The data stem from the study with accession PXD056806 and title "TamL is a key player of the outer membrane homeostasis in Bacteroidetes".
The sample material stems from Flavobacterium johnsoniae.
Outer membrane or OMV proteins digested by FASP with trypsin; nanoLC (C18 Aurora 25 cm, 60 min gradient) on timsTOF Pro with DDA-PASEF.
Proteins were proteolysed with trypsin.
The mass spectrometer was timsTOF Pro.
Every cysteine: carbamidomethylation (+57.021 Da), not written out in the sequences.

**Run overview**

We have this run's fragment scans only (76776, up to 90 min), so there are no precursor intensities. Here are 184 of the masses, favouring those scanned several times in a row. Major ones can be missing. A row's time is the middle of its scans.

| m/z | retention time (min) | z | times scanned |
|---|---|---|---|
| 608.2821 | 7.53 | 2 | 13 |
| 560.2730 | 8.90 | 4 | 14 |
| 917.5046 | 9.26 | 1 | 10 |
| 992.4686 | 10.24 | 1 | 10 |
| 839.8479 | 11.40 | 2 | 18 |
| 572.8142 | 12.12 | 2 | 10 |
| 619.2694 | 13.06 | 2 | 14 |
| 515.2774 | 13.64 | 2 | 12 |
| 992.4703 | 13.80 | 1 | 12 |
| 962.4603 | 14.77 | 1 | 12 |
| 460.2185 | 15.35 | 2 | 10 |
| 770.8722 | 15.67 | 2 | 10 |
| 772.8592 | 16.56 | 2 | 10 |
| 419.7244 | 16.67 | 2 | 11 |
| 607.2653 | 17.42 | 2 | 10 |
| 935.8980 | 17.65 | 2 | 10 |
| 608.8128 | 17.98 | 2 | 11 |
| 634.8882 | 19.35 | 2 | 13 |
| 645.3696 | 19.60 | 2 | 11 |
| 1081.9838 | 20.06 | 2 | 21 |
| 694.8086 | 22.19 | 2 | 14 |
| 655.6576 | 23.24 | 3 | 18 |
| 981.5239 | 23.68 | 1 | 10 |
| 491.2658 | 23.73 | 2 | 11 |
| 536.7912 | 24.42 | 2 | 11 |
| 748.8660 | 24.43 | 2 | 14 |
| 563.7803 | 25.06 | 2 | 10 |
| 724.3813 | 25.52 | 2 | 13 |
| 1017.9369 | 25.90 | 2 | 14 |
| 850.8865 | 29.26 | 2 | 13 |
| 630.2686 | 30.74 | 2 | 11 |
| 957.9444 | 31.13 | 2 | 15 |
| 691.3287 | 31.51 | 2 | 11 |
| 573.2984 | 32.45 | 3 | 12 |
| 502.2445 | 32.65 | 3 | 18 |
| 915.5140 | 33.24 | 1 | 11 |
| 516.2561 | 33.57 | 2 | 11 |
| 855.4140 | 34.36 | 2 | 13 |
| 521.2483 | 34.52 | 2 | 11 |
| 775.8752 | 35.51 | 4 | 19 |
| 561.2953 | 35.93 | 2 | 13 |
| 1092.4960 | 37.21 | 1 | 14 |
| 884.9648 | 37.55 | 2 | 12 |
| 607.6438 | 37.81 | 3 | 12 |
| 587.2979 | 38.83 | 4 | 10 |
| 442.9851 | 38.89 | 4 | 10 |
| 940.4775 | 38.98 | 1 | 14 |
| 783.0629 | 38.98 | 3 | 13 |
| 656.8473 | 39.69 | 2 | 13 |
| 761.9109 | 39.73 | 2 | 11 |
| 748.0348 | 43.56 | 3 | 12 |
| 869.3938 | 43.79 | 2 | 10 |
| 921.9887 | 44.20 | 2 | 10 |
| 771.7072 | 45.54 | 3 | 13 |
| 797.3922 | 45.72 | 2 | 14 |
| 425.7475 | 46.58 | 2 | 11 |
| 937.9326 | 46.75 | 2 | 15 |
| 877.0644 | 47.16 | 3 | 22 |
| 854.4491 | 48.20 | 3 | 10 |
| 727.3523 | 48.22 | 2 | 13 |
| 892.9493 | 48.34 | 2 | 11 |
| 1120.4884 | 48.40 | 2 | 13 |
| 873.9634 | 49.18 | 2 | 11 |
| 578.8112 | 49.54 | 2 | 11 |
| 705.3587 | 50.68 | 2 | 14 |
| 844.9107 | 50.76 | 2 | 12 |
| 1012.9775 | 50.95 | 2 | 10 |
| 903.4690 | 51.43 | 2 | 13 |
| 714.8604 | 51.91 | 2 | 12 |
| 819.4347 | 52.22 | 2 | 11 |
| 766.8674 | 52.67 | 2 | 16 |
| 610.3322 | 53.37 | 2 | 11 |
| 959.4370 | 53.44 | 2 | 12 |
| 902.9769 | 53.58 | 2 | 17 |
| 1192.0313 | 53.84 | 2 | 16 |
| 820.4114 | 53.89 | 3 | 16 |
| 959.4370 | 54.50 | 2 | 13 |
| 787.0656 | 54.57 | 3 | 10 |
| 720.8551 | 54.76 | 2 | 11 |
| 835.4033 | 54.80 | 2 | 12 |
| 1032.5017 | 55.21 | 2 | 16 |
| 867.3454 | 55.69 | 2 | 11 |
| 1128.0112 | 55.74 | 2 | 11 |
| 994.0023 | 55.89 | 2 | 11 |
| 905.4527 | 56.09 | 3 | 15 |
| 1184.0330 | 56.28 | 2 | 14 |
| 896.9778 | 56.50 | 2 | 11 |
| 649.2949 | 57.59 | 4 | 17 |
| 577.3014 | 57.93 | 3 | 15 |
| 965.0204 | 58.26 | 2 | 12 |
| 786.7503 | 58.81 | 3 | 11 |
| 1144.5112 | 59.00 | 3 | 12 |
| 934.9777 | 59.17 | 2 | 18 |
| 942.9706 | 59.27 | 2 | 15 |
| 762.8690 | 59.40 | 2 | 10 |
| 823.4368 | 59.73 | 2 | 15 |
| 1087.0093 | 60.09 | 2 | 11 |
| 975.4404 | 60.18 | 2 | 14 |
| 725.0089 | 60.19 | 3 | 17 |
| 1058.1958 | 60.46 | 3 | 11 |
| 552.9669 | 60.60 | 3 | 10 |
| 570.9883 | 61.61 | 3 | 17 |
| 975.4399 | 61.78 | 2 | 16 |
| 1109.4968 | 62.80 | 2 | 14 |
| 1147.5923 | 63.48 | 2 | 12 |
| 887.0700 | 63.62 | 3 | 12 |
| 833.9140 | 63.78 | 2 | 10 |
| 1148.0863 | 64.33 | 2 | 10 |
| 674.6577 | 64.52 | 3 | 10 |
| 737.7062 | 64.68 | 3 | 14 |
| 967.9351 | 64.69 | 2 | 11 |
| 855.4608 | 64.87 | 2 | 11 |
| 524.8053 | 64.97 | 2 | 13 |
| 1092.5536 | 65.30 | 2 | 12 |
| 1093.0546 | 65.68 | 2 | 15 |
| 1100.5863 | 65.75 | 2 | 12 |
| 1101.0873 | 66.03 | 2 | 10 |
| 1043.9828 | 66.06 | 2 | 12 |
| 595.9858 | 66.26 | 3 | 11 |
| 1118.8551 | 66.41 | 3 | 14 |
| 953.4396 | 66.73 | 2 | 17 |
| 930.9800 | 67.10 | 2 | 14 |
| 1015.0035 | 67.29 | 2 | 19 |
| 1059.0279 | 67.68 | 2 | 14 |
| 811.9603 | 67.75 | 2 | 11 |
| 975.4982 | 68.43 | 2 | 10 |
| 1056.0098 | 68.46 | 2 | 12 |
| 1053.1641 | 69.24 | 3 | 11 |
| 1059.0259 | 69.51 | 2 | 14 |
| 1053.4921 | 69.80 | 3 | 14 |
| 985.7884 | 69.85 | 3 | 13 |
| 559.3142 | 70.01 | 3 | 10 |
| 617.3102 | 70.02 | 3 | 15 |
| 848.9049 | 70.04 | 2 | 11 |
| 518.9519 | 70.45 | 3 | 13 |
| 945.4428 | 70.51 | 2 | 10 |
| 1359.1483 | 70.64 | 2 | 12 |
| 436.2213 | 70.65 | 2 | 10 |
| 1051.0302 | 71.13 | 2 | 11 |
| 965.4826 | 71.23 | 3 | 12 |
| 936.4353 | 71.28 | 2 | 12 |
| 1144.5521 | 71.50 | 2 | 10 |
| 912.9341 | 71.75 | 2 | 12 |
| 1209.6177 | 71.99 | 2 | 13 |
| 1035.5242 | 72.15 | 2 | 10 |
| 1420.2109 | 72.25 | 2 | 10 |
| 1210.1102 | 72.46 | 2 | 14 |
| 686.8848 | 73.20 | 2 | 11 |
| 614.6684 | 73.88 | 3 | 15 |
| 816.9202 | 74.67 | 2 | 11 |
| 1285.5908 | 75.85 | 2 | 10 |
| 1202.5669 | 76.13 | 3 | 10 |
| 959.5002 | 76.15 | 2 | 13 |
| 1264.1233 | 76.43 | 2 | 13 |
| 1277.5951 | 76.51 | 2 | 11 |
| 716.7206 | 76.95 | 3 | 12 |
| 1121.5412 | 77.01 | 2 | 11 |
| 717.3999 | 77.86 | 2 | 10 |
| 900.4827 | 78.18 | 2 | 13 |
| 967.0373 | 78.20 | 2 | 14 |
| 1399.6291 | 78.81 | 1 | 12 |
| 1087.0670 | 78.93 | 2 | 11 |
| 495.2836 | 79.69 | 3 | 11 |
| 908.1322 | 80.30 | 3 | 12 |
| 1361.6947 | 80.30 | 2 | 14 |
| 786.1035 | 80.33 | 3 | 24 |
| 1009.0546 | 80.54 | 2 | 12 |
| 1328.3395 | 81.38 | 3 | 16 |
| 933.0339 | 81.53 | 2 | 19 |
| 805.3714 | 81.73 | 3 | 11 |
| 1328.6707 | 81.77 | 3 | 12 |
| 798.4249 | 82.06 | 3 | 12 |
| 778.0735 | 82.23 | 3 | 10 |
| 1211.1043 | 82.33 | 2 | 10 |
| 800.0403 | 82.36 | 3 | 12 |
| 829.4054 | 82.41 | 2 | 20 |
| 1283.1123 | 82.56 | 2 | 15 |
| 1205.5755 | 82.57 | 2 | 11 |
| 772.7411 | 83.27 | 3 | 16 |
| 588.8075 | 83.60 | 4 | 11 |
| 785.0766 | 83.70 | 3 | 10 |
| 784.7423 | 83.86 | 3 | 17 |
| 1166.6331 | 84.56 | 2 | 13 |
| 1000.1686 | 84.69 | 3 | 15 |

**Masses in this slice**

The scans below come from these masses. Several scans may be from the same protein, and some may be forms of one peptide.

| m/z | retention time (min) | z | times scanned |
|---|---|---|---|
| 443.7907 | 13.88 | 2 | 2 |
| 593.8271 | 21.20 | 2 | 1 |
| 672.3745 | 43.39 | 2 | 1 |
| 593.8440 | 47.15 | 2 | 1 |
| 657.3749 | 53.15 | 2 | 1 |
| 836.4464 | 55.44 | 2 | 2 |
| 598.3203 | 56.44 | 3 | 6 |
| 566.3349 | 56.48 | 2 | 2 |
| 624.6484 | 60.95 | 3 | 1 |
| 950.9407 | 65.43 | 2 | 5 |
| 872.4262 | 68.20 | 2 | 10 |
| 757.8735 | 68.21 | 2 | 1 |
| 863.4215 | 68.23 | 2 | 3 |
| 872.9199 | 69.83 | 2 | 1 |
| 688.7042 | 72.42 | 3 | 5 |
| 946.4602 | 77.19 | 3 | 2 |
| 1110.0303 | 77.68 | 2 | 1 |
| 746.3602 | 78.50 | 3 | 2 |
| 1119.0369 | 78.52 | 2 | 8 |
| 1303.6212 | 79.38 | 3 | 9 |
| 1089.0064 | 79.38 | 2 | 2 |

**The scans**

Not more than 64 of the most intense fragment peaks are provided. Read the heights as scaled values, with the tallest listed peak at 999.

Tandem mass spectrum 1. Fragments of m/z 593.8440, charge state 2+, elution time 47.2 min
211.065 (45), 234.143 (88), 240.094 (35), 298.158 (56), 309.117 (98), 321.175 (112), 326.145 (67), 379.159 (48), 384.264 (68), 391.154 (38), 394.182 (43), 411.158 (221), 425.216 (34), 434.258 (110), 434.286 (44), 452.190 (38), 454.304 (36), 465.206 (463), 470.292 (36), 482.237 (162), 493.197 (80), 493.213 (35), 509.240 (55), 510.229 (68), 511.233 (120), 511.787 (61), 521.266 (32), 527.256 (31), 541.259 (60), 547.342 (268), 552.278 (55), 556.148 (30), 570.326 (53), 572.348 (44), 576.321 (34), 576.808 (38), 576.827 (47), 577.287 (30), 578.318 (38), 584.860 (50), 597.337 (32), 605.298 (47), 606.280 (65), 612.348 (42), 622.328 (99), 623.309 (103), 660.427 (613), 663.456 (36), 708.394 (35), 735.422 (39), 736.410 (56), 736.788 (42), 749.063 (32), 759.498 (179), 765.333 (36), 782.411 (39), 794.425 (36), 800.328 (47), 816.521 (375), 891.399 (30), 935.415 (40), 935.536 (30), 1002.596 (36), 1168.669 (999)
Sequence: QGANGVILLSSK
Est. probability: 0.99
Protein: SusC-like TonB-dependent receptor (Fjoh_4559, A5FB67)
Identified fragments: {"y2": 234.143, "y3": 321.175, "y4": 434.258, "y5": 547.342, "y6": 660.427, "y7": 759.498, "y8": 816.521, "b6": 527.256, "b3-NH3": 240.094, "b5-NH3": 411.158, "b6-H2O": 509.240, "b6-NH3": 510.229, "b7-H2O": 622.328, "b7-NH3": 623.309, "b8-H2O": 735.422, "b10-H2O": 935.536}

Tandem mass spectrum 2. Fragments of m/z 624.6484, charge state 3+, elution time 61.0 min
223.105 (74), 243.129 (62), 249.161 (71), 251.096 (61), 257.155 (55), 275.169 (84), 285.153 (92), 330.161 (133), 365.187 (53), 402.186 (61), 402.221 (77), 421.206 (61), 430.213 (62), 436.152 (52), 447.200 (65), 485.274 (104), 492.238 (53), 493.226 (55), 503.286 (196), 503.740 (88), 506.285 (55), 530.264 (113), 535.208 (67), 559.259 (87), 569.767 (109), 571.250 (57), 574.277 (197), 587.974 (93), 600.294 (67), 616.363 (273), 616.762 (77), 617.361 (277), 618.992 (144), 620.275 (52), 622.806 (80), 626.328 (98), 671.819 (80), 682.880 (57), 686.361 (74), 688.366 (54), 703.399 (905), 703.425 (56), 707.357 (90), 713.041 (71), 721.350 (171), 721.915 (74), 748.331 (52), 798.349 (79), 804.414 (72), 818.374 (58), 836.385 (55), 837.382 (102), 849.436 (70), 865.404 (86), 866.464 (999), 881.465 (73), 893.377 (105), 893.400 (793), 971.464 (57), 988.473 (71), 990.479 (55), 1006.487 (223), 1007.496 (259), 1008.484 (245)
Sequence: KGATTDFDGLYSIEVQK
Est. probability: 0.99
Protein: SusC-like TonB-dependent receptor (Fjoh_4559, A5FB67)
Identified fragments: {"y2": 275.169, "y4": 503.286, "y5": 616.363, "y6": 703.399, "y7": 866.464, "y12^2": 707.357, "b6": 574.277, "b7": 721.350, "b8": 836.385, "b9": 893.400, "b9^2": 447.200, "b10": 1006.487, "b10^2": 503.740, "y4-H2O": 485.274, "y6-NH3": 686.361, "y7-NH3": 849.436, "b8-H2O": 818.374, "b10-H2O": 988.473, "b12-NH3^2": 620.275, "a9": 865.404, "int(GLYS)": 421.206, "int(YSIE)": 493.226, "b10 iso1": 1007.496}

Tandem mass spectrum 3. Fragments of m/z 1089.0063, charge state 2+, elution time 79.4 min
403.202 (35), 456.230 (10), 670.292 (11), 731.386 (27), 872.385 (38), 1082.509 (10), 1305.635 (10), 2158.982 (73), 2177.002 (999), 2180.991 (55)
Sequence: PMLNSGSGQPNDTFGSLAGGNR
Est. probability: 0.60
Protein: SusC-like TonB-dependent receptor (Fjoh_4559, A5FB67), if the peptide is right
Identified fragments: {"y4": 403.202, "y8": 731.386, "y13": 1305.635, "b4": 456.230, "b9": 872.385, "b7-NH3": 670.292}

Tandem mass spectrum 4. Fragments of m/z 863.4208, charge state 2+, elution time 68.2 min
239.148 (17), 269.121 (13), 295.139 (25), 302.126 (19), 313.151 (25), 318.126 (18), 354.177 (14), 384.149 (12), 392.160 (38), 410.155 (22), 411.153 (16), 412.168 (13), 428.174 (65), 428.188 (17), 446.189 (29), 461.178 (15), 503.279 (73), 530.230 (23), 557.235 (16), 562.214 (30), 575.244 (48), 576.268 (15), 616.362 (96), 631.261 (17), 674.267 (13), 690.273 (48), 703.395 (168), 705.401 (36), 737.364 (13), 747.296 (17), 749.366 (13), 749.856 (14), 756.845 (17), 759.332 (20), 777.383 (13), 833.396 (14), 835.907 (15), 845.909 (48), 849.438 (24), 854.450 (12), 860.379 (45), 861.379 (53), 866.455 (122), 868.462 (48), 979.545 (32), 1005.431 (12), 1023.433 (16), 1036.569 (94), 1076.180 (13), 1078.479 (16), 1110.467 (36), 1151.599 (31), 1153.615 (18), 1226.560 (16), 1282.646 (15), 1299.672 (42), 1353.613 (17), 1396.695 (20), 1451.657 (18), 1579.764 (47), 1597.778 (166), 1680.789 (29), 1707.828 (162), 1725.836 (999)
Sequence: GAT(-h2o)TDFDGLYSIEVQK
Est. probability: 0.45
Alternatives: GATT(-h2o)DFDGLYSIEVQK (0.45)
Too few site-determining ions to place the modification firmly.
Protein: SusC-like TonB-dependent receptor (Fjoh_4559, A5FB67)
Identified fragments for the leading candidate: {"y4": 503.279, "y5": 616.362, "y6": 703.395, "y7": 866.455, "y8": 979.545, "y9": 1036.569, "y10": 1151.599, "y14": 1597.778, "b4": 313.151, "b5": 428.174, "b6": 575.244, "b7": 690.273, "b8": 747.296, "b9": 860.379, "b10": 1023.433, "b11": 1110.467, "b14": 1451.657, "y7-NH3": 849.438, "y13-NH3^2": 749.366, "y14-H2O": 1579.764, "b4-H2O": 295.139, "b6-H2O": 557.235, "b10-H2O": 1005.431, "parent": 1725.836}

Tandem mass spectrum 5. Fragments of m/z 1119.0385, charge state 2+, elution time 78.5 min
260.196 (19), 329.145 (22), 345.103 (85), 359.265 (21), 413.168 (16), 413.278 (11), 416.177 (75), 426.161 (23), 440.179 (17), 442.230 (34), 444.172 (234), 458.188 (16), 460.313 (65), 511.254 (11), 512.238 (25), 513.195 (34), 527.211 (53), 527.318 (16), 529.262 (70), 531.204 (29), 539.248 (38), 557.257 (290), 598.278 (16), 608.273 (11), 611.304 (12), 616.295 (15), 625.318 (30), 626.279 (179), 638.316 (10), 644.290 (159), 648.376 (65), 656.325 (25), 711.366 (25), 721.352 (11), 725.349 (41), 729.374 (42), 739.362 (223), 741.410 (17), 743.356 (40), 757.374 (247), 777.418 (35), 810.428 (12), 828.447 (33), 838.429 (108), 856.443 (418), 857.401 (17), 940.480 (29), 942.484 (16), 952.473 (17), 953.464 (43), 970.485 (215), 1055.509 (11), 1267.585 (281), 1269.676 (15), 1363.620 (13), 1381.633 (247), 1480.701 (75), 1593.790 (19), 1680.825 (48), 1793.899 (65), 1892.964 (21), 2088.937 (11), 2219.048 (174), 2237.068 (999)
Sequence: DGGDVISLVNPDDYEGMTVLK
Est. probability: 0.99
Protein: SusC-like TonB-dependent receptor (Fjoh_4559, A5FB67)
Identified fragments: {"y2": 260.196, "y3": 359.265, "y4": 460.313, "y6": 648.376, "y7": 777.418, "y8": 940.480, "y9": 1055.509, "y11": 1267.585, "y12": 1381.633, "y13": 1480.701, "y14": 1593.790, "y15": 1680.825, "y16": 1793.899, "y17": 1892.964, "b4": 345.103, "b5": 444.172, "b6": 557.257, "b7": 644.290, "b8": 757.374, "b9": 856.443, "b10": 970.485, "y12-H2O": 1363.620, "b5-H2O": 426.161, "b6-H2O": 539.248, "b7-H2O": 626.279, "b8-H2O": 739.362, "b9-H2O": 838.429, "b10-H2O": 952.473, "b10-NH3": 953.464, "a5": 416.177, "a6": 529.262, "a7": 616.295, "a8": 729.374, "a9": 828.447, "a10": 942.484, "parent": 2237.068, "int(GGDV)": 329.145, "int(VISL)": 413.278}

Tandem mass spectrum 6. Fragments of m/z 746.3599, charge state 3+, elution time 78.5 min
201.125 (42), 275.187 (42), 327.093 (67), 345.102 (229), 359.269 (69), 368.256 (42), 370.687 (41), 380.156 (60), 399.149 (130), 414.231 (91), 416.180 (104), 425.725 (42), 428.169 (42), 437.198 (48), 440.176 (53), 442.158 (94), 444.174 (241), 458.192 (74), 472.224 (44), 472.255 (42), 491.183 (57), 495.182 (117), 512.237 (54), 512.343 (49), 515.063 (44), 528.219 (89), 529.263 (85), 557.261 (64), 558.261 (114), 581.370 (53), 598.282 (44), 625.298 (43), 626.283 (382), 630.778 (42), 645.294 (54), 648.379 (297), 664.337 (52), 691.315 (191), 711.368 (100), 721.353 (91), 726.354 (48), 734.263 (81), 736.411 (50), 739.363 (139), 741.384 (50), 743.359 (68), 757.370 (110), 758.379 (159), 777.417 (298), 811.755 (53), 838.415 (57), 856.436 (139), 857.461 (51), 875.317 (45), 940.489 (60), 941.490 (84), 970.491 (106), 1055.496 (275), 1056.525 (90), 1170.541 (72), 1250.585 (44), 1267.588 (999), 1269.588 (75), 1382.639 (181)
The same neutral mass as scan 5, at another charge and at about the same time. Shared peaks include that scan's b9, b10, y3, y6, y7, y8, y9 and y11.
Sequence: DGGDVISLVNPDDYEGMTVLK
Est. probability: 0.99
Protein: SusC-like TonB-dependent receptor (Fjoh_4559, A5FB67)
Identified fragments: {"y3": 359.269, "y6": 648.379, "y7": 777.417, "y8": 940.489, "y9": 1055.496, "y10": 1170.541, "y11": 1267.588, "y12^2": 691.315, "b4": 345.102, "b5": 444.174, "b6": 557.261, "b8": 757.370, "b9": 856.436, "b10": 970.491, "y11-NH3": 1250.585, "y11-H2O^2": 625.298, "b4-H2O": 327.093, "b7-H2O": 626.283, "b8-H2O": 739.363, "b9-H2O": 838.415, "a5": 416.180, "a6": 529.263, "int(IS)": 201.125, "int(NPDD)": 442.158}

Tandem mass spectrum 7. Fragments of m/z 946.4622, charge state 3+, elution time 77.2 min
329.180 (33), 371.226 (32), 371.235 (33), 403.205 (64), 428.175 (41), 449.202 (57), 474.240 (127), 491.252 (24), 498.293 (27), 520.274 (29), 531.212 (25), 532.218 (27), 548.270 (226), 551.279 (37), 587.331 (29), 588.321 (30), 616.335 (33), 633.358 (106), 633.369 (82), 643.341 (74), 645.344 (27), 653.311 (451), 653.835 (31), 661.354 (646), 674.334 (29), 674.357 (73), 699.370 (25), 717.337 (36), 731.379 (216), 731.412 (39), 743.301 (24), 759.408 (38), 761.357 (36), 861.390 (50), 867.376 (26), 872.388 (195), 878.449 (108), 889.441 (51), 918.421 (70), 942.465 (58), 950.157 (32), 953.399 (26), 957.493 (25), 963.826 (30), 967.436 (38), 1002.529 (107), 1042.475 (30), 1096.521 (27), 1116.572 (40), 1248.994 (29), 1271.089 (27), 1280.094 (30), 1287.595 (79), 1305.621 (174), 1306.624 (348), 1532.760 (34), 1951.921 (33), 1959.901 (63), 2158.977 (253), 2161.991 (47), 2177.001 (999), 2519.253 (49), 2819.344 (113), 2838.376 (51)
Sequence: YVIDGIPMLNSGSGQPNDTFGSLAGGNR
Est. probability: 0.99
Protein: SusC-like TonB-dependent receptor (Fjoh_4559, A5FB67)
Identified fragments: {"y4": 403.205, "y5": 474.240, "y6": 587.331, "y7": 674.357, "y8": 731.379, "y9": 878.449, "y13": 1305.621, "y13^2": 653.311, "y14^2": 717.337, "y18^2": 861.390, "y19^2": 918.421, "y22": 2177.001, "b4": 491.252, "b5": 548.270, "b6": 661.354, "b8": 889.441, "b9": 1002.529, "b10": 1116.572, "b15": 1532.760, "b19": 1959.901, "y13-H2O": 1287.595, "y22-H2O": 2158.977, "b6-H2O": 643.341, "a5": 520.274, "a6": 633.358, "int(GSLA)": 329.180, "int(PNDT)": 428.175}

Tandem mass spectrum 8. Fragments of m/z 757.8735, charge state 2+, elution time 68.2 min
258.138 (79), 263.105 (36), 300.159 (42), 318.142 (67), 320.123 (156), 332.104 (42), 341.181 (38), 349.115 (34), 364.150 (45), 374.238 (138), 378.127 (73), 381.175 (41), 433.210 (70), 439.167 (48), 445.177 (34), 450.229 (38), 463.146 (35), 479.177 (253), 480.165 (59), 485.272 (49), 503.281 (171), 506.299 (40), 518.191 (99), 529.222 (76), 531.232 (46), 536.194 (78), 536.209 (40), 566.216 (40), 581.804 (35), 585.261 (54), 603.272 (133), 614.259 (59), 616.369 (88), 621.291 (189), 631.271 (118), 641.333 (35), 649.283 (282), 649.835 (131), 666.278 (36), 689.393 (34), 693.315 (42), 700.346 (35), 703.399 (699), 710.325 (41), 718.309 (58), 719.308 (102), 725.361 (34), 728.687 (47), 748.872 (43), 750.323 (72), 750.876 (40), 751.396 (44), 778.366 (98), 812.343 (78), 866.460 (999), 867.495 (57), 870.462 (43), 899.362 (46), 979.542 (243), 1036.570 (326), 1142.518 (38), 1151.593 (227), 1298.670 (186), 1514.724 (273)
Against scan 2, this peptide measures about 357.19 Da lighter. Recurring here: scan 2's y4, y5, y6 and y7. Shifted by that mass: scan 2's b7 to 364.150 (b3 here), b10 to 649.283 (b6 here).
Sequence: TDFDGLYSIEVQK
Est. probability: 0.99
Protein: SusC-like TonB-dependent receptor (Fjoh_4559, A5FB67)
Identified fragments: {"y3": 374.238, "y4": 503.281, "y5": 616.369, "y6": 703.399, "y7": 866.460, "y8": 979.542, "y9": 1036.570, "y10": 1151.593, "y11": 1298.670, "y11^2": 649.835, "b3": 364.150, "b4": 479.177, "b5": 536.194, "b6": 649.283, "b7": 812.343, "y4-H2O": 485.272, "b5-H2O": 518.191, "b6-H2O": 631.271, "a6": 621.291, "parent-H2O^2": 748.872, "int(FDG)": 320.123, "int(DFD)": 378.127, "int(FDGL)": 433.210}

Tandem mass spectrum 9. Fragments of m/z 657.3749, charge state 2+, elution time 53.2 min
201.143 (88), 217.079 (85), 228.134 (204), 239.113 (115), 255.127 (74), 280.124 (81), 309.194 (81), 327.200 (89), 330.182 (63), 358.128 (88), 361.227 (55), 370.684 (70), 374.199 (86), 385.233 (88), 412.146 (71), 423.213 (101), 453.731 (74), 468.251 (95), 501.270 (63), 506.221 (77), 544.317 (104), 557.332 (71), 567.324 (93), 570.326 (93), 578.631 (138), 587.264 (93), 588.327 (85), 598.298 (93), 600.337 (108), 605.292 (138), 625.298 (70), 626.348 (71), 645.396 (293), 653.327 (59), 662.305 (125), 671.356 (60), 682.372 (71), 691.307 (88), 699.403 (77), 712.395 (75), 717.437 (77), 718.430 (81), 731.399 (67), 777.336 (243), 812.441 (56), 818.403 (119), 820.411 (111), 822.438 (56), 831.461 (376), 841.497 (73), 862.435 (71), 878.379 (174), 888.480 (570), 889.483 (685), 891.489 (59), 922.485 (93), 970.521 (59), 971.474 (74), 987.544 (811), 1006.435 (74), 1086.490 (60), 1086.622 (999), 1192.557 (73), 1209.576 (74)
Sequence: NIVVGDAATINVK
Est. probability: 0.90
Protein: SusC-like TonB-dependent receptor (Fjoh_4559, A5FB67)
Identified fragments: {"y6": 645.396, "y8": 831.461, "y9": 888.480, "y10": 987.544, "y11": 1086.622, "b2": 228.134, "b3": 327.200, "y5-NH3": 557.332, "y7-NH3": 699.403, "y10-NH3": 970.521, "b3-H2O": 309.194}

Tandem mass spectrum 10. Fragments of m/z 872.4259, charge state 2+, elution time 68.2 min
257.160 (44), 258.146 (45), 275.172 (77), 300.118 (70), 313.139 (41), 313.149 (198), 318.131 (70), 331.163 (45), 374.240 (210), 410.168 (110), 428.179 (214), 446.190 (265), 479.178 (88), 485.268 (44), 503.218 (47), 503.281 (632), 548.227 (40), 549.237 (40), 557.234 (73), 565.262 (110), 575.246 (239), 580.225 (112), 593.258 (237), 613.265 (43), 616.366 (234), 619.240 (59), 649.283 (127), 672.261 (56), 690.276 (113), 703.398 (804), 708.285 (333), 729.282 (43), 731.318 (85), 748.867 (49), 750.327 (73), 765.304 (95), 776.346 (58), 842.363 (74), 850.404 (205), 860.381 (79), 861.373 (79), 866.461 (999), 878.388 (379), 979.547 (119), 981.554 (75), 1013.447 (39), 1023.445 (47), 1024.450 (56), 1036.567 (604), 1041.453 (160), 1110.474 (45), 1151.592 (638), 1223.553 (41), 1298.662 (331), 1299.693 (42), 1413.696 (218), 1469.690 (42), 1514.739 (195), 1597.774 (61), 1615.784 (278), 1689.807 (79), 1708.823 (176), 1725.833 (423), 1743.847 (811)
Against scan 2, this peptide measures about 128.09 Da lighter. The peaks in common include scan 2's y2, y4, y5, y6 and y7. Moved by the same mass: scan 2's b6 to 446.190 (b5 here), b7 to 593.258 (b6 here), b8 to 708.285 (b7 here), b9 to 765.304 (b8 here), b10 to 878.388 (b9 here).
Sequence: GATTDFDGLYSIEVQK
Est. probability: 0.99
Protein: SusC-like TonB-dependent receptor (Fjoh_4559, A5FB67)
Identified fragments: {"y2": 275.172, "y3": 374.240, "y4": 503.281, "y5": 616.366, "y6": 703.398, "y7": 866.461, "y8": 979.547, "y9": 1036.567, "y10": 1151.592, "y11": 1298.662, "y12": 1413.696, "y13": 1514.739, "y14": 1615.784, "b4": 331.163, "b5": 446.190, "b6": 593.258, "b7": 708.285, "b8": 765.304, "b9": 878.388, "b10": 1041.453, "b14": 1469.690, "y2-H2O": 257.160, "y2-NH3": 258.146, "y4-H2O": 485.268, "y13-H2O^2": 748.867, "y14-H2O": 1597.774, "b4-H2O": 313.149, "b5-H2O": 428.179, "b6-H2O": 575.246, "b7-H2O": 690.276, "b9-H2O": 860.381, "b10-H2O": 1023.445, "b11-H2O": 1110.474, "b12-H2O": 1223.553, "a6": 565.262, "parent": 1743.847, "int(TTD-H2O)": 300.118, "int(TTD)": 318.131, "int(TDFD)": 479.178, "b10-H2O iso1": 1024.450}

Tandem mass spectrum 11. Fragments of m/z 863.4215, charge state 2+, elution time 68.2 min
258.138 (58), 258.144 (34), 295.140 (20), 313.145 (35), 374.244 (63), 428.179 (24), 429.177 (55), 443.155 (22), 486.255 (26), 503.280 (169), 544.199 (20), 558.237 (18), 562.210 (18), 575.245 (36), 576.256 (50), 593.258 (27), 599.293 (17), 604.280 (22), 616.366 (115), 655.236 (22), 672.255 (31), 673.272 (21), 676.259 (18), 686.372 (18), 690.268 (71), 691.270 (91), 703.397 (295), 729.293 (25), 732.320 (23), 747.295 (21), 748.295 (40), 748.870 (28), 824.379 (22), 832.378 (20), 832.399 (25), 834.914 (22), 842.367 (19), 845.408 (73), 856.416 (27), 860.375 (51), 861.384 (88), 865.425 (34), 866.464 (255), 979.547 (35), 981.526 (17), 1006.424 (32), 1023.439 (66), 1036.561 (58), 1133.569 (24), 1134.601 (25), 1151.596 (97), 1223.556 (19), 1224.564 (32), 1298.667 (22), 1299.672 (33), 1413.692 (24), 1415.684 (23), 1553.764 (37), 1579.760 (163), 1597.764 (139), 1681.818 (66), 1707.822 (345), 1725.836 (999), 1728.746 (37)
Compared with scan 10, the neutral mass is about 18.01 Da lighter. The peaks in common include scan 10's y5, y6, y7, y8, y9, y10, y11 and y12. Moved by the same mass: scan 10's b4 to 313.145, b5 to 428.179, b6 to 575.245, b7 to 690.268, b8 to 747.295.
Sequence: GATT(-h2o)DFDGLYSIEVQK
Est. probability: 0.70
Alternatives: GAT(-h2o)TDFDGLYSIEVQK (0.15)
Too few site-determining ions to place the modification firmly.
Protein: SusC-like TonB-dependent receptor (Fjoh_4559, A5FB67)
Identified fragments for the leading candidate: {"y3": 374.244, "y4": 503.280, "y5": 616.366, "y6": 703.397, "y7": 866.464, "y8": 979.547, "y9": 1036.561, "y10": 1151.596, "y11": 1298.667, "y12": 1413.692, "y13^2": 748.870, "y14": 1597.764, "y15^2": 834.914, "b4": 313.145, "b5": 428.179, "b6": 575.245, "b7": 690.268, "b8": 747.295, "b9": 860.375, "b10": 1023.439, "b12": 1223.556, "y2-NH3": 258.144, "y4-NH3": 486.255, "y6-NH3": 686.372, "y10-H2O": 1133.569, "y14-H2O": 1579.760, "b4-H2O": 295.140, "b7-H2O": 672.255, "b8-H2O": 729.293, "b9-H2O": 842.367, "a9": 832.378, "parent": 1725.836, "y11 iso1": 1299.672}

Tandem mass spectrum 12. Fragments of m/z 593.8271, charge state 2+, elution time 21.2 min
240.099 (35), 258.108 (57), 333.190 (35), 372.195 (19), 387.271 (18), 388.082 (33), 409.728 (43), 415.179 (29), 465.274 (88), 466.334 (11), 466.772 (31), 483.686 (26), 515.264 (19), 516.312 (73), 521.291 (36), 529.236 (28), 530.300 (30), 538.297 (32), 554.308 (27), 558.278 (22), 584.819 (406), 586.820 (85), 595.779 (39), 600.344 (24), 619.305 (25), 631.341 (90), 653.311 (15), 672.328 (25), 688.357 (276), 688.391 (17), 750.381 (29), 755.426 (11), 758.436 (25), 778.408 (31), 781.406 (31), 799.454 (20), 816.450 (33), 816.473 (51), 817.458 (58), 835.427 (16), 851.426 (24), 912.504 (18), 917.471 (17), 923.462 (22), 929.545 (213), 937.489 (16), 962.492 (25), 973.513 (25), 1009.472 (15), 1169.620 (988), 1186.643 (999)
Sequence: QELKGDELVR
Est. probability: 0.99
Protein: SusC-like TonB-dependent receptor (Fjoh_4559, A5FB67)
Identified fragments: {"y3": 387.271, "y4": 516.312, "y5": 631.341, "y6": 688.357, "y7": 816.450, "y8": 929.545, "y8^2": 465.274, "b2": 258.108, "y8-NH3": 912.504, "b2-H2O": 240.099, "b5-H2O": 538.297, "parent-H2O^2": 584.819, "parent": 1186.643, "int(GDEL)": 415.179}

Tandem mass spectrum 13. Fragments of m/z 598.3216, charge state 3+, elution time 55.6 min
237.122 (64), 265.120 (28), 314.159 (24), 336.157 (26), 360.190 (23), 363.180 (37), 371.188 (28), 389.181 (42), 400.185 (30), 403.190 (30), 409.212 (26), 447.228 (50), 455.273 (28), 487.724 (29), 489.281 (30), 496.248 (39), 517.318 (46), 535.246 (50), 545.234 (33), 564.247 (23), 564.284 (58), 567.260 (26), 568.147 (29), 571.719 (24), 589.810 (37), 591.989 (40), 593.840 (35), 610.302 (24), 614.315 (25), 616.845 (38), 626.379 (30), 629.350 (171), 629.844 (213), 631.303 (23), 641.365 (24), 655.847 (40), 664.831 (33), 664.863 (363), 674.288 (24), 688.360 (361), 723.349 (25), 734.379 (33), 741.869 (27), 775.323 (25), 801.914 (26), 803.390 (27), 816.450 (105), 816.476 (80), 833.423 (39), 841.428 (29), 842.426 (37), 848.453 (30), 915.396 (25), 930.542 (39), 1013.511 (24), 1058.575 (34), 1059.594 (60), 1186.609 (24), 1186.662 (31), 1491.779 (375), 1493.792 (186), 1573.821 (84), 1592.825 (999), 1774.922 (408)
Sequence: SLTYAAQELKGDELVR
Est. probability: 0.99
Protein: SusC-like TonB-dependent receptor (Fjoh_4559, A5FB67)
Identified fragments: {"y6": 688.360, "y7": 816.450, "y9": 1058.575, "y10": 1186.662, "y11^2": 629.350, "y12^2": 664.863, "y13": 1491.779, "y14": 1592.825, "y5-NH3": 614.315, "y12-H2O^2": 655.847, "b4-H2O": 447.228, "int(TY-CO)": 237.122, "int(TY)": 265.120, "int(TYA)": 336.157, "int(AAQE)": 400.185}

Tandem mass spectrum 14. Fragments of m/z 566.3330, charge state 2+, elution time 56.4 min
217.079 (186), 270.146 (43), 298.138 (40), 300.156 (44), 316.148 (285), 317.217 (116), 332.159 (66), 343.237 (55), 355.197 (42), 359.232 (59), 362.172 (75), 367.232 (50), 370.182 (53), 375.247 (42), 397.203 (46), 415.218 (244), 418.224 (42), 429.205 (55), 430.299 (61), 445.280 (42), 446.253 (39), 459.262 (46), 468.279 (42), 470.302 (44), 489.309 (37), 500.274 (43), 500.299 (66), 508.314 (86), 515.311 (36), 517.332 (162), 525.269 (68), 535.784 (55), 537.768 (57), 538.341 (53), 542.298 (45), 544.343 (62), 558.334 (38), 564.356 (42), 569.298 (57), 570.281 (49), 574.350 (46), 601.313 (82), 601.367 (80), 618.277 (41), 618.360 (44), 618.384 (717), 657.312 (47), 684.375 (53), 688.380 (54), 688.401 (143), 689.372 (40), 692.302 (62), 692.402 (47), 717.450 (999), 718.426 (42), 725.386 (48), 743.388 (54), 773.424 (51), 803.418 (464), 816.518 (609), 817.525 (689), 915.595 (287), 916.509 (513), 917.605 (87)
Sequence: SEVVVTSLGIK
Est. probability: 0.99
Protein: SusC-like TonB-dependent receptor (Fjoh_4559, A5FB67)
Identified fragments: {"y3": 317.217, "y4": 430.299, "y5": 517.332, "y6": 618.384, "y7": 717.450, "y7^2": 359.232, "y8": 816.518, "y9": 915.595, "b2": 217.079, "b3": 316.148, "b4": 415.218, "y5-NH3": 500.299, "y6-NH3": 601.367, "b3-H2O": 298.138, "b4-H2O": 397.203}

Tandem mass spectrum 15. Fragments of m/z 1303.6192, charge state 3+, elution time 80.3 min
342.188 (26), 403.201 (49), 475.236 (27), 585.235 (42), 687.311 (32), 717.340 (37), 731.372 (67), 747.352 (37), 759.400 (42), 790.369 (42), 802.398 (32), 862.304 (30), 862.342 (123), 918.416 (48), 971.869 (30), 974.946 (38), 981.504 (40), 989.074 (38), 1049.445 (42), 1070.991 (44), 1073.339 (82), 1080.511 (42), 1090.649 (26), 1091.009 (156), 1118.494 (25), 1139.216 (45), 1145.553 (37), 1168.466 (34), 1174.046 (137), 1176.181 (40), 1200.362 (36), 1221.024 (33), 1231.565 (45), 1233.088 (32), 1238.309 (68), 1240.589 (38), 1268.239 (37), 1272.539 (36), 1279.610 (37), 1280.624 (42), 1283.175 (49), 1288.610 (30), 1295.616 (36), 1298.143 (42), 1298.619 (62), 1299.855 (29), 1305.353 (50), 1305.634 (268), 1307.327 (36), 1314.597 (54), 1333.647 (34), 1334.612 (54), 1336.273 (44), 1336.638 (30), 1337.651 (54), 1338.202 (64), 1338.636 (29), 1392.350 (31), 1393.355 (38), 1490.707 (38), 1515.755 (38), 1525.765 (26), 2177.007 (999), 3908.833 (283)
Sequence: GNSSVSN(deam)SQPLYVIDGIPMLNSGSGQPNDTFGSLAGGNR
Est. probability: 0.40
Alternatives: GN(deam)SSVSNSQPLYVIDGIPMLNSGSGQPNDTFGSLAGGNR (0.30); GNSSVSNSQ(deam)PLYVIDGIPMLNSGSGQPNDTFGSLAGGNR (0.20)
Too few site-determining ions to place the modification firmly.
Protein: SusC-like TonB-dependent receptor (Fjoh_4559, A5FB67)
Identified fragments for the leading candidate: {"y4": 403.201, "y8": 731.372, "y13": 1305.634, "y14^2": 717.340, "y15": 1490.707, "y19^2": 918.416, "y20^2": 974.946, "y22": 2177.007, "y23^2": 1145.553, "y24^2": 1174.046, "y25^2": 1231.565, "y27^2": 1337.651, "b9": 862.342, "b13": 1334.612, "y13-NH3": 1288.610, "y22-NH3^2": 1080.511, "y26-NH3^2": 1279.610, "y30-NH3^2": 1515.755, "parent": 3908.833}

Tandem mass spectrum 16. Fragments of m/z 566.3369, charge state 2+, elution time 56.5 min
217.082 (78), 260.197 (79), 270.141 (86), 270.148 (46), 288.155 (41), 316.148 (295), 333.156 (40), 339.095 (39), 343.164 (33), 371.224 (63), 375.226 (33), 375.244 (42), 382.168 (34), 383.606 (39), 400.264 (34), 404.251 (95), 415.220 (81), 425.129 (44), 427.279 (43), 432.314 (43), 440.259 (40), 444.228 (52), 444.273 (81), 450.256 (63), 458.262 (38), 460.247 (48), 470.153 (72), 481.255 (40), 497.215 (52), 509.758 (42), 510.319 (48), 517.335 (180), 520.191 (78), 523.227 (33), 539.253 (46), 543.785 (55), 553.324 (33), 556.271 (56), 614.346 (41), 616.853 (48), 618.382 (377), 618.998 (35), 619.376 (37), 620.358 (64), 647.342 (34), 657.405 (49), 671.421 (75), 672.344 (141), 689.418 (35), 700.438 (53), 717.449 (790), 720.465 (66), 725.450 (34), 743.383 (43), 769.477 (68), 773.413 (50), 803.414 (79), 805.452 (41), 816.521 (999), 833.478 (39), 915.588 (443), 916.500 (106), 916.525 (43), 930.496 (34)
Same precursor as scan 14 and at about the same time. Recurring here: that scan's b2, b3, b4, y5, y6, y7, y8 and y9.
Sequence: SEVVVTSLGIK
Est. probability: 0.99
Protein: SusC-like TonB-dependent receptor (Fjoh_4559, A5FB67)
Identified fragments: {"y2": 260.197, "y5": 517.335, "y6": 618.382, "y7": 717.449, "y8": 816.521, "y9": 915.588, "b2": 217.082, "b3": 316.148, "b4": 415.220, "a3": 288.155}

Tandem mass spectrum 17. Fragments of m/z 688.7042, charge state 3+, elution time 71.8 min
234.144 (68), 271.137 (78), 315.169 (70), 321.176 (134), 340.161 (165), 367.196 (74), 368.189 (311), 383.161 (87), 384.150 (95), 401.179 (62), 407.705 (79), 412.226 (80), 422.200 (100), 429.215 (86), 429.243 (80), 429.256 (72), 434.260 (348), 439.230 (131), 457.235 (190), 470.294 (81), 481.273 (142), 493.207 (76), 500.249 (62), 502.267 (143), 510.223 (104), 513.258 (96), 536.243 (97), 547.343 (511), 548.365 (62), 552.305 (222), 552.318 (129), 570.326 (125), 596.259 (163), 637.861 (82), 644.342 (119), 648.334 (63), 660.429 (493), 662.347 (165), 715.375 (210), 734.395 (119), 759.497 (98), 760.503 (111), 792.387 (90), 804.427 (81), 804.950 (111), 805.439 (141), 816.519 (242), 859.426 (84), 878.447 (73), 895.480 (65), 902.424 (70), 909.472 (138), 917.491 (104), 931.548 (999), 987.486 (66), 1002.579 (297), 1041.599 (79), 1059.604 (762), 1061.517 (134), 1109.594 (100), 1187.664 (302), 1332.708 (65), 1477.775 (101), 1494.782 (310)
Against scan 1, the neutral mass is about 877.42 Da heavier. Shared peaks include scan 1's y2, y3, y4, y5, y6, y7 and y8.
Sequence: GAAASVLYGSQGAN(deam)GVILLSSK
Est. probability: 0.99
Protein: SusC-like TonB-dependent receptor (Fjoh_4559, A5FB67)
Identified fragments: {"y2": 234.144, "y3": 321.176, "y4": 434.260, "y5": 547.343, "y6": 660.429, "y7": 759.497, "y8": 816.519, "y9": 931.548, "y10": 1002.579, "y11": 1059.604, "y12": 1187.664, "y13^2": 637.861, "y15": 1494.782, "y16^2": 804.427, "b4": 271.137, "b6": 457.235, "b7": 570.326, "y11-H2O": 1041.599, "y15-NH3": 1477.775, "b5-H2O": 340.161, "b6-H2O": 439.230, "b7-H2O": 552.318, "b8-H2O": 715.375, "b10-H2O": 859.426, "b11-H2O": 987.486, "a6": 429.243}

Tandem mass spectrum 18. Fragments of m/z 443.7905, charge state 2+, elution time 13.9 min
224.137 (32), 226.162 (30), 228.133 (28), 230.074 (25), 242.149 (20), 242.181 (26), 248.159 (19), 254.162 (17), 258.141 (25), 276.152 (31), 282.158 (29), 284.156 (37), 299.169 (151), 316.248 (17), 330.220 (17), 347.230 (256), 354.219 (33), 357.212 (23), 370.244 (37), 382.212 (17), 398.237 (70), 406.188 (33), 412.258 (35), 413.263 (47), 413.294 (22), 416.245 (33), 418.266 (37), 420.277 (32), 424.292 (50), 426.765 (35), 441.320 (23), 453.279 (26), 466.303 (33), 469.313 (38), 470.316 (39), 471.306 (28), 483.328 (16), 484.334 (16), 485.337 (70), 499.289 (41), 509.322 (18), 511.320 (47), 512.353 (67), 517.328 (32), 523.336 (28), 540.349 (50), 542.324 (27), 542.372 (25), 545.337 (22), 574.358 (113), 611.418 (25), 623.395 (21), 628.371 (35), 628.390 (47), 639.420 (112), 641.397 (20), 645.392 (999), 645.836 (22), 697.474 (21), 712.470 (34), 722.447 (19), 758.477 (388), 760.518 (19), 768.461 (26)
Sequence: KIAGVAVTK
Est. probability: 0.99
Protein: SusC-like TonB-dependent receptor (Fjoh_4559, A5FB67)
Identified fragments: {"y2": 248.159, "y3": 347.230, "y4": 418.266, "y5": 517.328, "y6": 574.358, "y7": 645.392, "y8": 758.477, "b2": 242.181, "b4": 370.244, "b5": 469.313, "b6": 540.349, "b7": 639.420, "y7-NH3": 628.371, "b8-H2O": 722.447, "a5": 441.320, "a6": 512.353, "int(AGV)": 228.133, "int(IAG)": 242.149, "int(AGVA)": 299.169}

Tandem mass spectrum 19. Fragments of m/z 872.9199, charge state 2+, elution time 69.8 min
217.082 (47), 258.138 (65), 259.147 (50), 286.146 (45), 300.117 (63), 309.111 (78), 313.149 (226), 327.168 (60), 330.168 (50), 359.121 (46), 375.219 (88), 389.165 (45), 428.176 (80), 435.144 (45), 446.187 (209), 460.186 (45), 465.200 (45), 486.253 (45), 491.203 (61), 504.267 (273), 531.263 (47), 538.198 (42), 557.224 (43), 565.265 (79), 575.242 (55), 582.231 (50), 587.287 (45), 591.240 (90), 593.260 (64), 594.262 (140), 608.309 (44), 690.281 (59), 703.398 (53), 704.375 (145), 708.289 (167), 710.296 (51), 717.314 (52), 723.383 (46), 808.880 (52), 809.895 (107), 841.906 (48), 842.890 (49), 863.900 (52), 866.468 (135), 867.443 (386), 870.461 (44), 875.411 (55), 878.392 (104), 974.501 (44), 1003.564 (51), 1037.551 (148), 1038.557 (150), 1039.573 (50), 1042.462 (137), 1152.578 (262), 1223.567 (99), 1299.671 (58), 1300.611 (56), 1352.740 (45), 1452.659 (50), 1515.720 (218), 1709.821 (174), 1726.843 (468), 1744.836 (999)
Compared with scan 10, this peptide measures about 0.99 Da heavier. Shared peaks include that scan's b5, b6, b7 and b9. Moved by the same mass: scan 10's y3 to 375.219, y4 to 504.267, y6 to 704.375, y7 to 867.443, y9 to 1037.551.
Sequence: GATTDFDGLYSIEVQ(deam)K
Est. probability: 0.98
Protein: SusC-like TonB-dependent receptor (Fjoh_4559, A5FB67)
Identified fragments: {"y3": 375.219, "y4": 504.267, "y6": 704.375, "y7": 867.443, "y9": 1037.551, "y10": 1152.578, "y11": 1299.671, "y13": 1515.720, "y14^2": 808.880, "b5": 446.187, "b6": 593.260, "b7": 708.289, "b9": 878.392, "y4-H2O": 486.253, "b4-H2O": 313.149, "b5-H2O": 428.176, "b6-H2O": 575.242, "b7-H2O": 690.281, "b12-H2O": 1223.567, "a6": 565.265, "parent-H2O^2": 863.900, "parent": 1744.836, "int(SIE)": 330.168, "int(ATTD)": 389.165, "int(TTDF)": 465.200, "y9 iso1": 1038.557}

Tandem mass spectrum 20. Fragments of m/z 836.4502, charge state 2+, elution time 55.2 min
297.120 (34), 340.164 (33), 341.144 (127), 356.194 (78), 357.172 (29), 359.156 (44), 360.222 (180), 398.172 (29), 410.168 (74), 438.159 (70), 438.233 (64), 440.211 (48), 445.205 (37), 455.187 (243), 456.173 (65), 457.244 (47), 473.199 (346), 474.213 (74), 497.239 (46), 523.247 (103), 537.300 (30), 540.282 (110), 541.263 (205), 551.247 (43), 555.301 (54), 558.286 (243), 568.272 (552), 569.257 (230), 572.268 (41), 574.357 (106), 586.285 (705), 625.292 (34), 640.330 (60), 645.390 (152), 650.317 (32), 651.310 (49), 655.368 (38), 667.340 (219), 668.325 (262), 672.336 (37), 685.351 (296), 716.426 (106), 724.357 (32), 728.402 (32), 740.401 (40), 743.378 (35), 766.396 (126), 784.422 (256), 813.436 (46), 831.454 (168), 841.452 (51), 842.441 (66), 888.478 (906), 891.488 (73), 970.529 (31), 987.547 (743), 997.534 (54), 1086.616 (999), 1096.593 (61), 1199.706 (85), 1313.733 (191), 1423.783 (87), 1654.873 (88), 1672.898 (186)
Against scan 9, the neutral mass is about 358.15 Da heavier. Shared peaks include scan 9's y6, y8, y9, y10 and y11. Shifted by that mass: scan 9's b2 to 586.285 (b5 here), b3 to 685.351 (b6 here).
Sequence: ETQNIVVGDAATINVK
Est. probability: 0.99
Protein: SusC-like TonB-dependent receptor (Fjoh_4559, A5FB67)
Identified fragments: {"y3": 360.222, "y5": 574.357, "y6": 645.390, "y7": 716.426, "y8": 831.454, "y9": 888.478, "y10": 987.547, "y11": 1086.616, "y12": 1199.706, "y13": 1313.733, "b3": 359.156, "b4": 473.199, "b5": 586.285, "b6": 685.351, "b7": 784.422, "b8": 841.452, "y8-H2O": 813.436, "y10-NH3": 970.529, "y14-H2O": 1423.783, "b3-H2O": 341.144, "b4-H2O": 455.187, "b4-NH3": 456.173, "b5-H2O": 568.272, "b5-NH3": 569.257, "b6-H2O": 667.340, "b6-NH3": 668.325, "b7-H2O": 766.396, "a4": 445.205, "a5": 558.286, "int(QNI)": 356.194}

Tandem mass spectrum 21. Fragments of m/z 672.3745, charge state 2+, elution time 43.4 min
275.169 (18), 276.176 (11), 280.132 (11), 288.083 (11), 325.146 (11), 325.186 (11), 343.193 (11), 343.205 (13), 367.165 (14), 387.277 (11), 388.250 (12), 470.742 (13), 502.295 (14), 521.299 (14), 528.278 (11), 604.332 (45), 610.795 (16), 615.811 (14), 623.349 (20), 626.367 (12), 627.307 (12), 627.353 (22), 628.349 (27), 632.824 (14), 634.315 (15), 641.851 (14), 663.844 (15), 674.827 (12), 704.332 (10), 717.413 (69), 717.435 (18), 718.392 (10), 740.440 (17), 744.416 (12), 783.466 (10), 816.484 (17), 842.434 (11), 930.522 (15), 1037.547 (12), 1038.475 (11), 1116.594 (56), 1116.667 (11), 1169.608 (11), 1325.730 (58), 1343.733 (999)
Sequence: VKDANVIN(deam)TIAGK
Est. probability: 0.85
Protein: SusC-like TonB-dependent receptor (Fjoh_4559, A5FB67)
Identified fragments: {"y3": 275.169, "y4": 388.250, "y6": 604.332, "y7": 717.413, "y8": 816.484, "y9": 930.522, "y11": 1116.594, "b3": 343.193, "b5": 528.278, "b6": 627.353, "b7": 740.440, "b3-H2O": 325.186}

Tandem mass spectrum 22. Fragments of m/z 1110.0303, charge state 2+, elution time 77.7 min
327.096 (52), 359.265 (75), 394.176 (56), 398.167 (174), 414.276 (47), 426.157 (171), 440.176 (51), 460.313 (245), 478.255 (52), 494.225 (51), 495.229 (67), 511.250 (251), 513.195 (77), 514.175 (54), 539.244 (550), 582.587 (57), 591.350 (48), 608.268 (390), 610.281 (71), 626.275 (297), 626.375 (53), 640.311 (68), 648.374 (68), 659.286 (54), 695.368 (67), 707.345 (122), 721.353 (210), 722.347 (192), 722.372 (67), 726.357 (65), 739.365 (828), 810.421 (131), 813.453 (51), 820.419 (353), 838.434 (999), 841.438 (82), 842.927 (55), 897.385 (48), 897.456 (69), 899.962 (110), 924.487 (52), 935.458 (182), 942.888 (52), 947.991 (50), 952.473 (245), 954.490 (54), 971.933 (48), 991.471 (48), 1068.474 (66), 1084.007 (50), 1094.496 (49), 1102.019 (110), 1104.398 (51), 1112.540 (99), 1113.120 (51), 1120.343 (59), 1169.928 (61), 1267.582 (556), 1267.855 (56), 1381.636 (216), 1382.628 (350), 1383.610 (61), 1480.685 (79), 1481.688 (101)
Sequence: D(-h2o)GGDVISLVNPDDYEGMTVLK
Est. probability: 0.45
Alternatives: DGGD(-h2o)VISLVNPDDYEGMTVLK (0.45)
Too few site-determining ions to place the modification firmly.
Protein: SusC-like TonB-dependent receptor (Fjoh_4559, A5FB67)
Identified fragments for the leading candidate: {"y3": 359.265, "y4": 460.313, "y5": 591.350, "y6": 648.374, "y11": 1267.582, "y12": 1381.636, "y13": 1480.685, "y16^2": 897.456, "b4": 327.096, "b5": 426.157, "b6": 539.244, "b7": 626.275, "b8": 739.365, "b9": 838.434, "b10": 952.473, "b7-H2O": 608.268, "b8-H2O": 721.353, "b9-H2O": 820.419, "b10-NH3": 935.458, "a5": 398.167, "a6": 511.250, "y12 iso1": 1382.628, "y13 iso1": 1481.688}

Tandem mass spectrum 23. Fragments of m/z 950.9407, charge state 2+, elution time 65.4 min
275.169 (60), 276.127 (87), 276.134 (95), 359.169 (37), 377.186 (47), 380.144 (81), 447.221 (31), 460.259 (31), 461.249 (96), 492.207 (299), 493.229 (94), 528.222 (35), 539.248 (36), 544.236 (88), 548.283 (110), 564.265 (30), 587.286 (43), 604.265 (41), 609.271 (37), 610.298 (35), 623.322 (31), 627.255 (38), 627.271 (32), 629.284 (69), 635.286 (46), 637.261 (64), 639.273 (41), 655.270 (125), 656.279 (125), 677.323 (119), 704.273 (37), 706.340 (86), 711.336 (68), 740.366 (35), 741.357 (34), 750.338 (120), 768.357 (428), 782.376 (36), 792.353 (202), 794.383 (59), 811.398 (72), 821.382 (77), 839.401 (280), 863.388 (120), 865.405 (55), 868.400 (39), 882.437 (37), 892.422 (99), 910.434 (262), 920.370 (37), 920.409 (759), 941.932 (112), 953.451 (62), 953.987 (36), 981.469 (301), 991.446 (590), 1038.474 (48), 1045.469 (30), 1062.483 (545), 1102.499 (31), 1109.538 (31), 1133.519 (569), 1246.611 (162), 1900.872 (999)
Sequence: FQTDYLAAAGADESWGAK
Est. probability: 0.99
Protein: SusC-like TonB-dependent receptor (Fjoh_4559, A5FB67)
Identified fragments: {"y3": 275.169, "y4": 461.249, "y5": 548.283, "y6": 677.323, "y7": 792.353, "y8": 863.388, "y9": 920.409, "y10": 991.446, "y11": 1062.483, "y12": 1133.519, "y13": 1246.611, "b2": 276.134, "b3": 377.186, "b4": 492.207, "b5": 655.270, "b6": 768.357, "b7": 839.401, "b8": 910.434, "b9": 981.469, "b10": 1038.474, "b11": 1109.538, "y11-NH3": 1045.469, "y17-H2O^2": 868.400, "b3-H2O": 359.169, "b5-H2O": 637.261, "b6-H2O": 750.338, "b7-H2O": 821.382, "b8-H2O": 892.422, "a6": 740.366, "a7": 811.398, "a8": 882.437, "parent-H2O^2": 941.932, "parent": 1900.872, "int(TDY)": 380.144, "int(TDYL)": 493.229}

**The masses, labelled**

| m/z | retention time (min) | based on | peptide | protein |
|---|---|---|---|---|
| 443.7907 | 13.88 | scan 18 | KIAGVAVTK | SusC-like TonB-dependent receptor (A5FB67) |
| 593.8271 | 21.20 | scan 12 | QELKGDELVR | SusC-like TonB-dependent receptor (A5FB67) |
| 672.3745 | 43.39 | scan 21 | VKDANVIN(deam)TIAGK | SusC-like TonB-dependent receptor (A5FB67) |
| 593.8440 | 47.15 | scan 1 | QGANGVILLSSK | SusC-like TonB-dependent receptor (A5FB67) |
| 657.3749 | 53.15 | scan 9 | NIVVGDAATINVK | SusC-like TonB-dependent receptor (A5FB67) |
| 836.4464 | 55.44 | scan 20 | ETQNIVVGDAATINVK | SusC-like TonB-dependent receptor (A5FB67) |
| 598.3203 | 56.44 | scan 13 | SLTYAAQELKGDELVR | SusC-like TonB-dependent receptor (A5FB67) |
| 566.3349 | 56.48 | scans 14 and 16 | SEVVVTSLGIK | SusC-like TonB-dependent receptor (A5FB67) |
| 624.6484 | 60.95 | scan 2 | KGATTDFDGLYSIEVQK | SusC-like TonB-dependent receptor (A5FB67) |
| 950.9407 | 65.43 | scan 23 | FQTDYLAAAGADESWGAK | SusC-like TonB-dependent receptor (A5FB67) |
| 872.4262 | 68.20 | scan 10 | GATTDFDGLYSIEVQK | SusC-like TonB-dependent receptor (A5FB67) |
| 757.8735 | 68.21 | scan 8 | TDFDGLYSIEVQK | SusC-like TonB-dependent receptor (A5FB67) |
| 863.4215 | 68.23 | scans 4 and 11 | GATT(-h2o)DFDGLYSIEVQK (site uncertain) | SusC-like TonB-dependent receptor (A5FB67) |
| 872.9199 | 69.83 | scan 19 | GATTDFDGLYSIEVQ(deam)K | SusC-like TonB-dependent receptor (A5FB67) |
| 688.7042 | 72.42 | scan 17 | GAAASVLYGSQGAN(deam)GVILLSSK | SusC-like TonB-dependent receptor (A5FB67) |
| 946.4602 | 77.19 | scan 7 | YVIDGIPMLNSGSGQPNDTFGSLAGGNR | SusC-like TonB-dependent receptor (A5FB67) |
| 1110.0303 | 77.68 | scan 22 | D(-h2o)GGDVISLVNPDDYEGMTVLK (site uncertain) | SusC-like TonB-dependent receptor (A5FB67) |
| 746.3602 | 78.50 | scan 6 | DGGDVISLVNPDDYEGMTVLK | SusC-like TonB-dependent receptor (A5FB67) |
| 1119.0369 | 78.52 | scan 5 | DGGDVISLVNPDDYEGMTVLK | SusC-like TonB-dependent receptor (A5FB67) |
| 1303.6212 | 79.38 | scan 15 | GNSSVSN(deam)SQPLYVIDGIPMLNSGSGQPNDTFGSLAGGNR (site uncertain) | SusC-like TonB-dependent receptor (A5FB67) |
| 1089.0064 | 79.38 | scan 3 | PMLNSGSGQPNDTFGSLAGGNR (uncertain) | SusC-like TonB-dependent receptor (A5FB67), if the peptide is right |

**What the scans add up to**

- Scans 1, 2, 4, 5, 6, 7, 8, 9, 10, 11, 12, 13, 14, 15, 16, 17, 18, 19, 20, 21, 22 and 23: 16 peptides of SusC-like TonB-dependent receptor (Fjoh_4559, A5FB67). These scans cover residues 48-64, 76-91, 101-111, 116-152, 167-248 and 274-291 of its 1010 residues. Scan 3 may belong here too.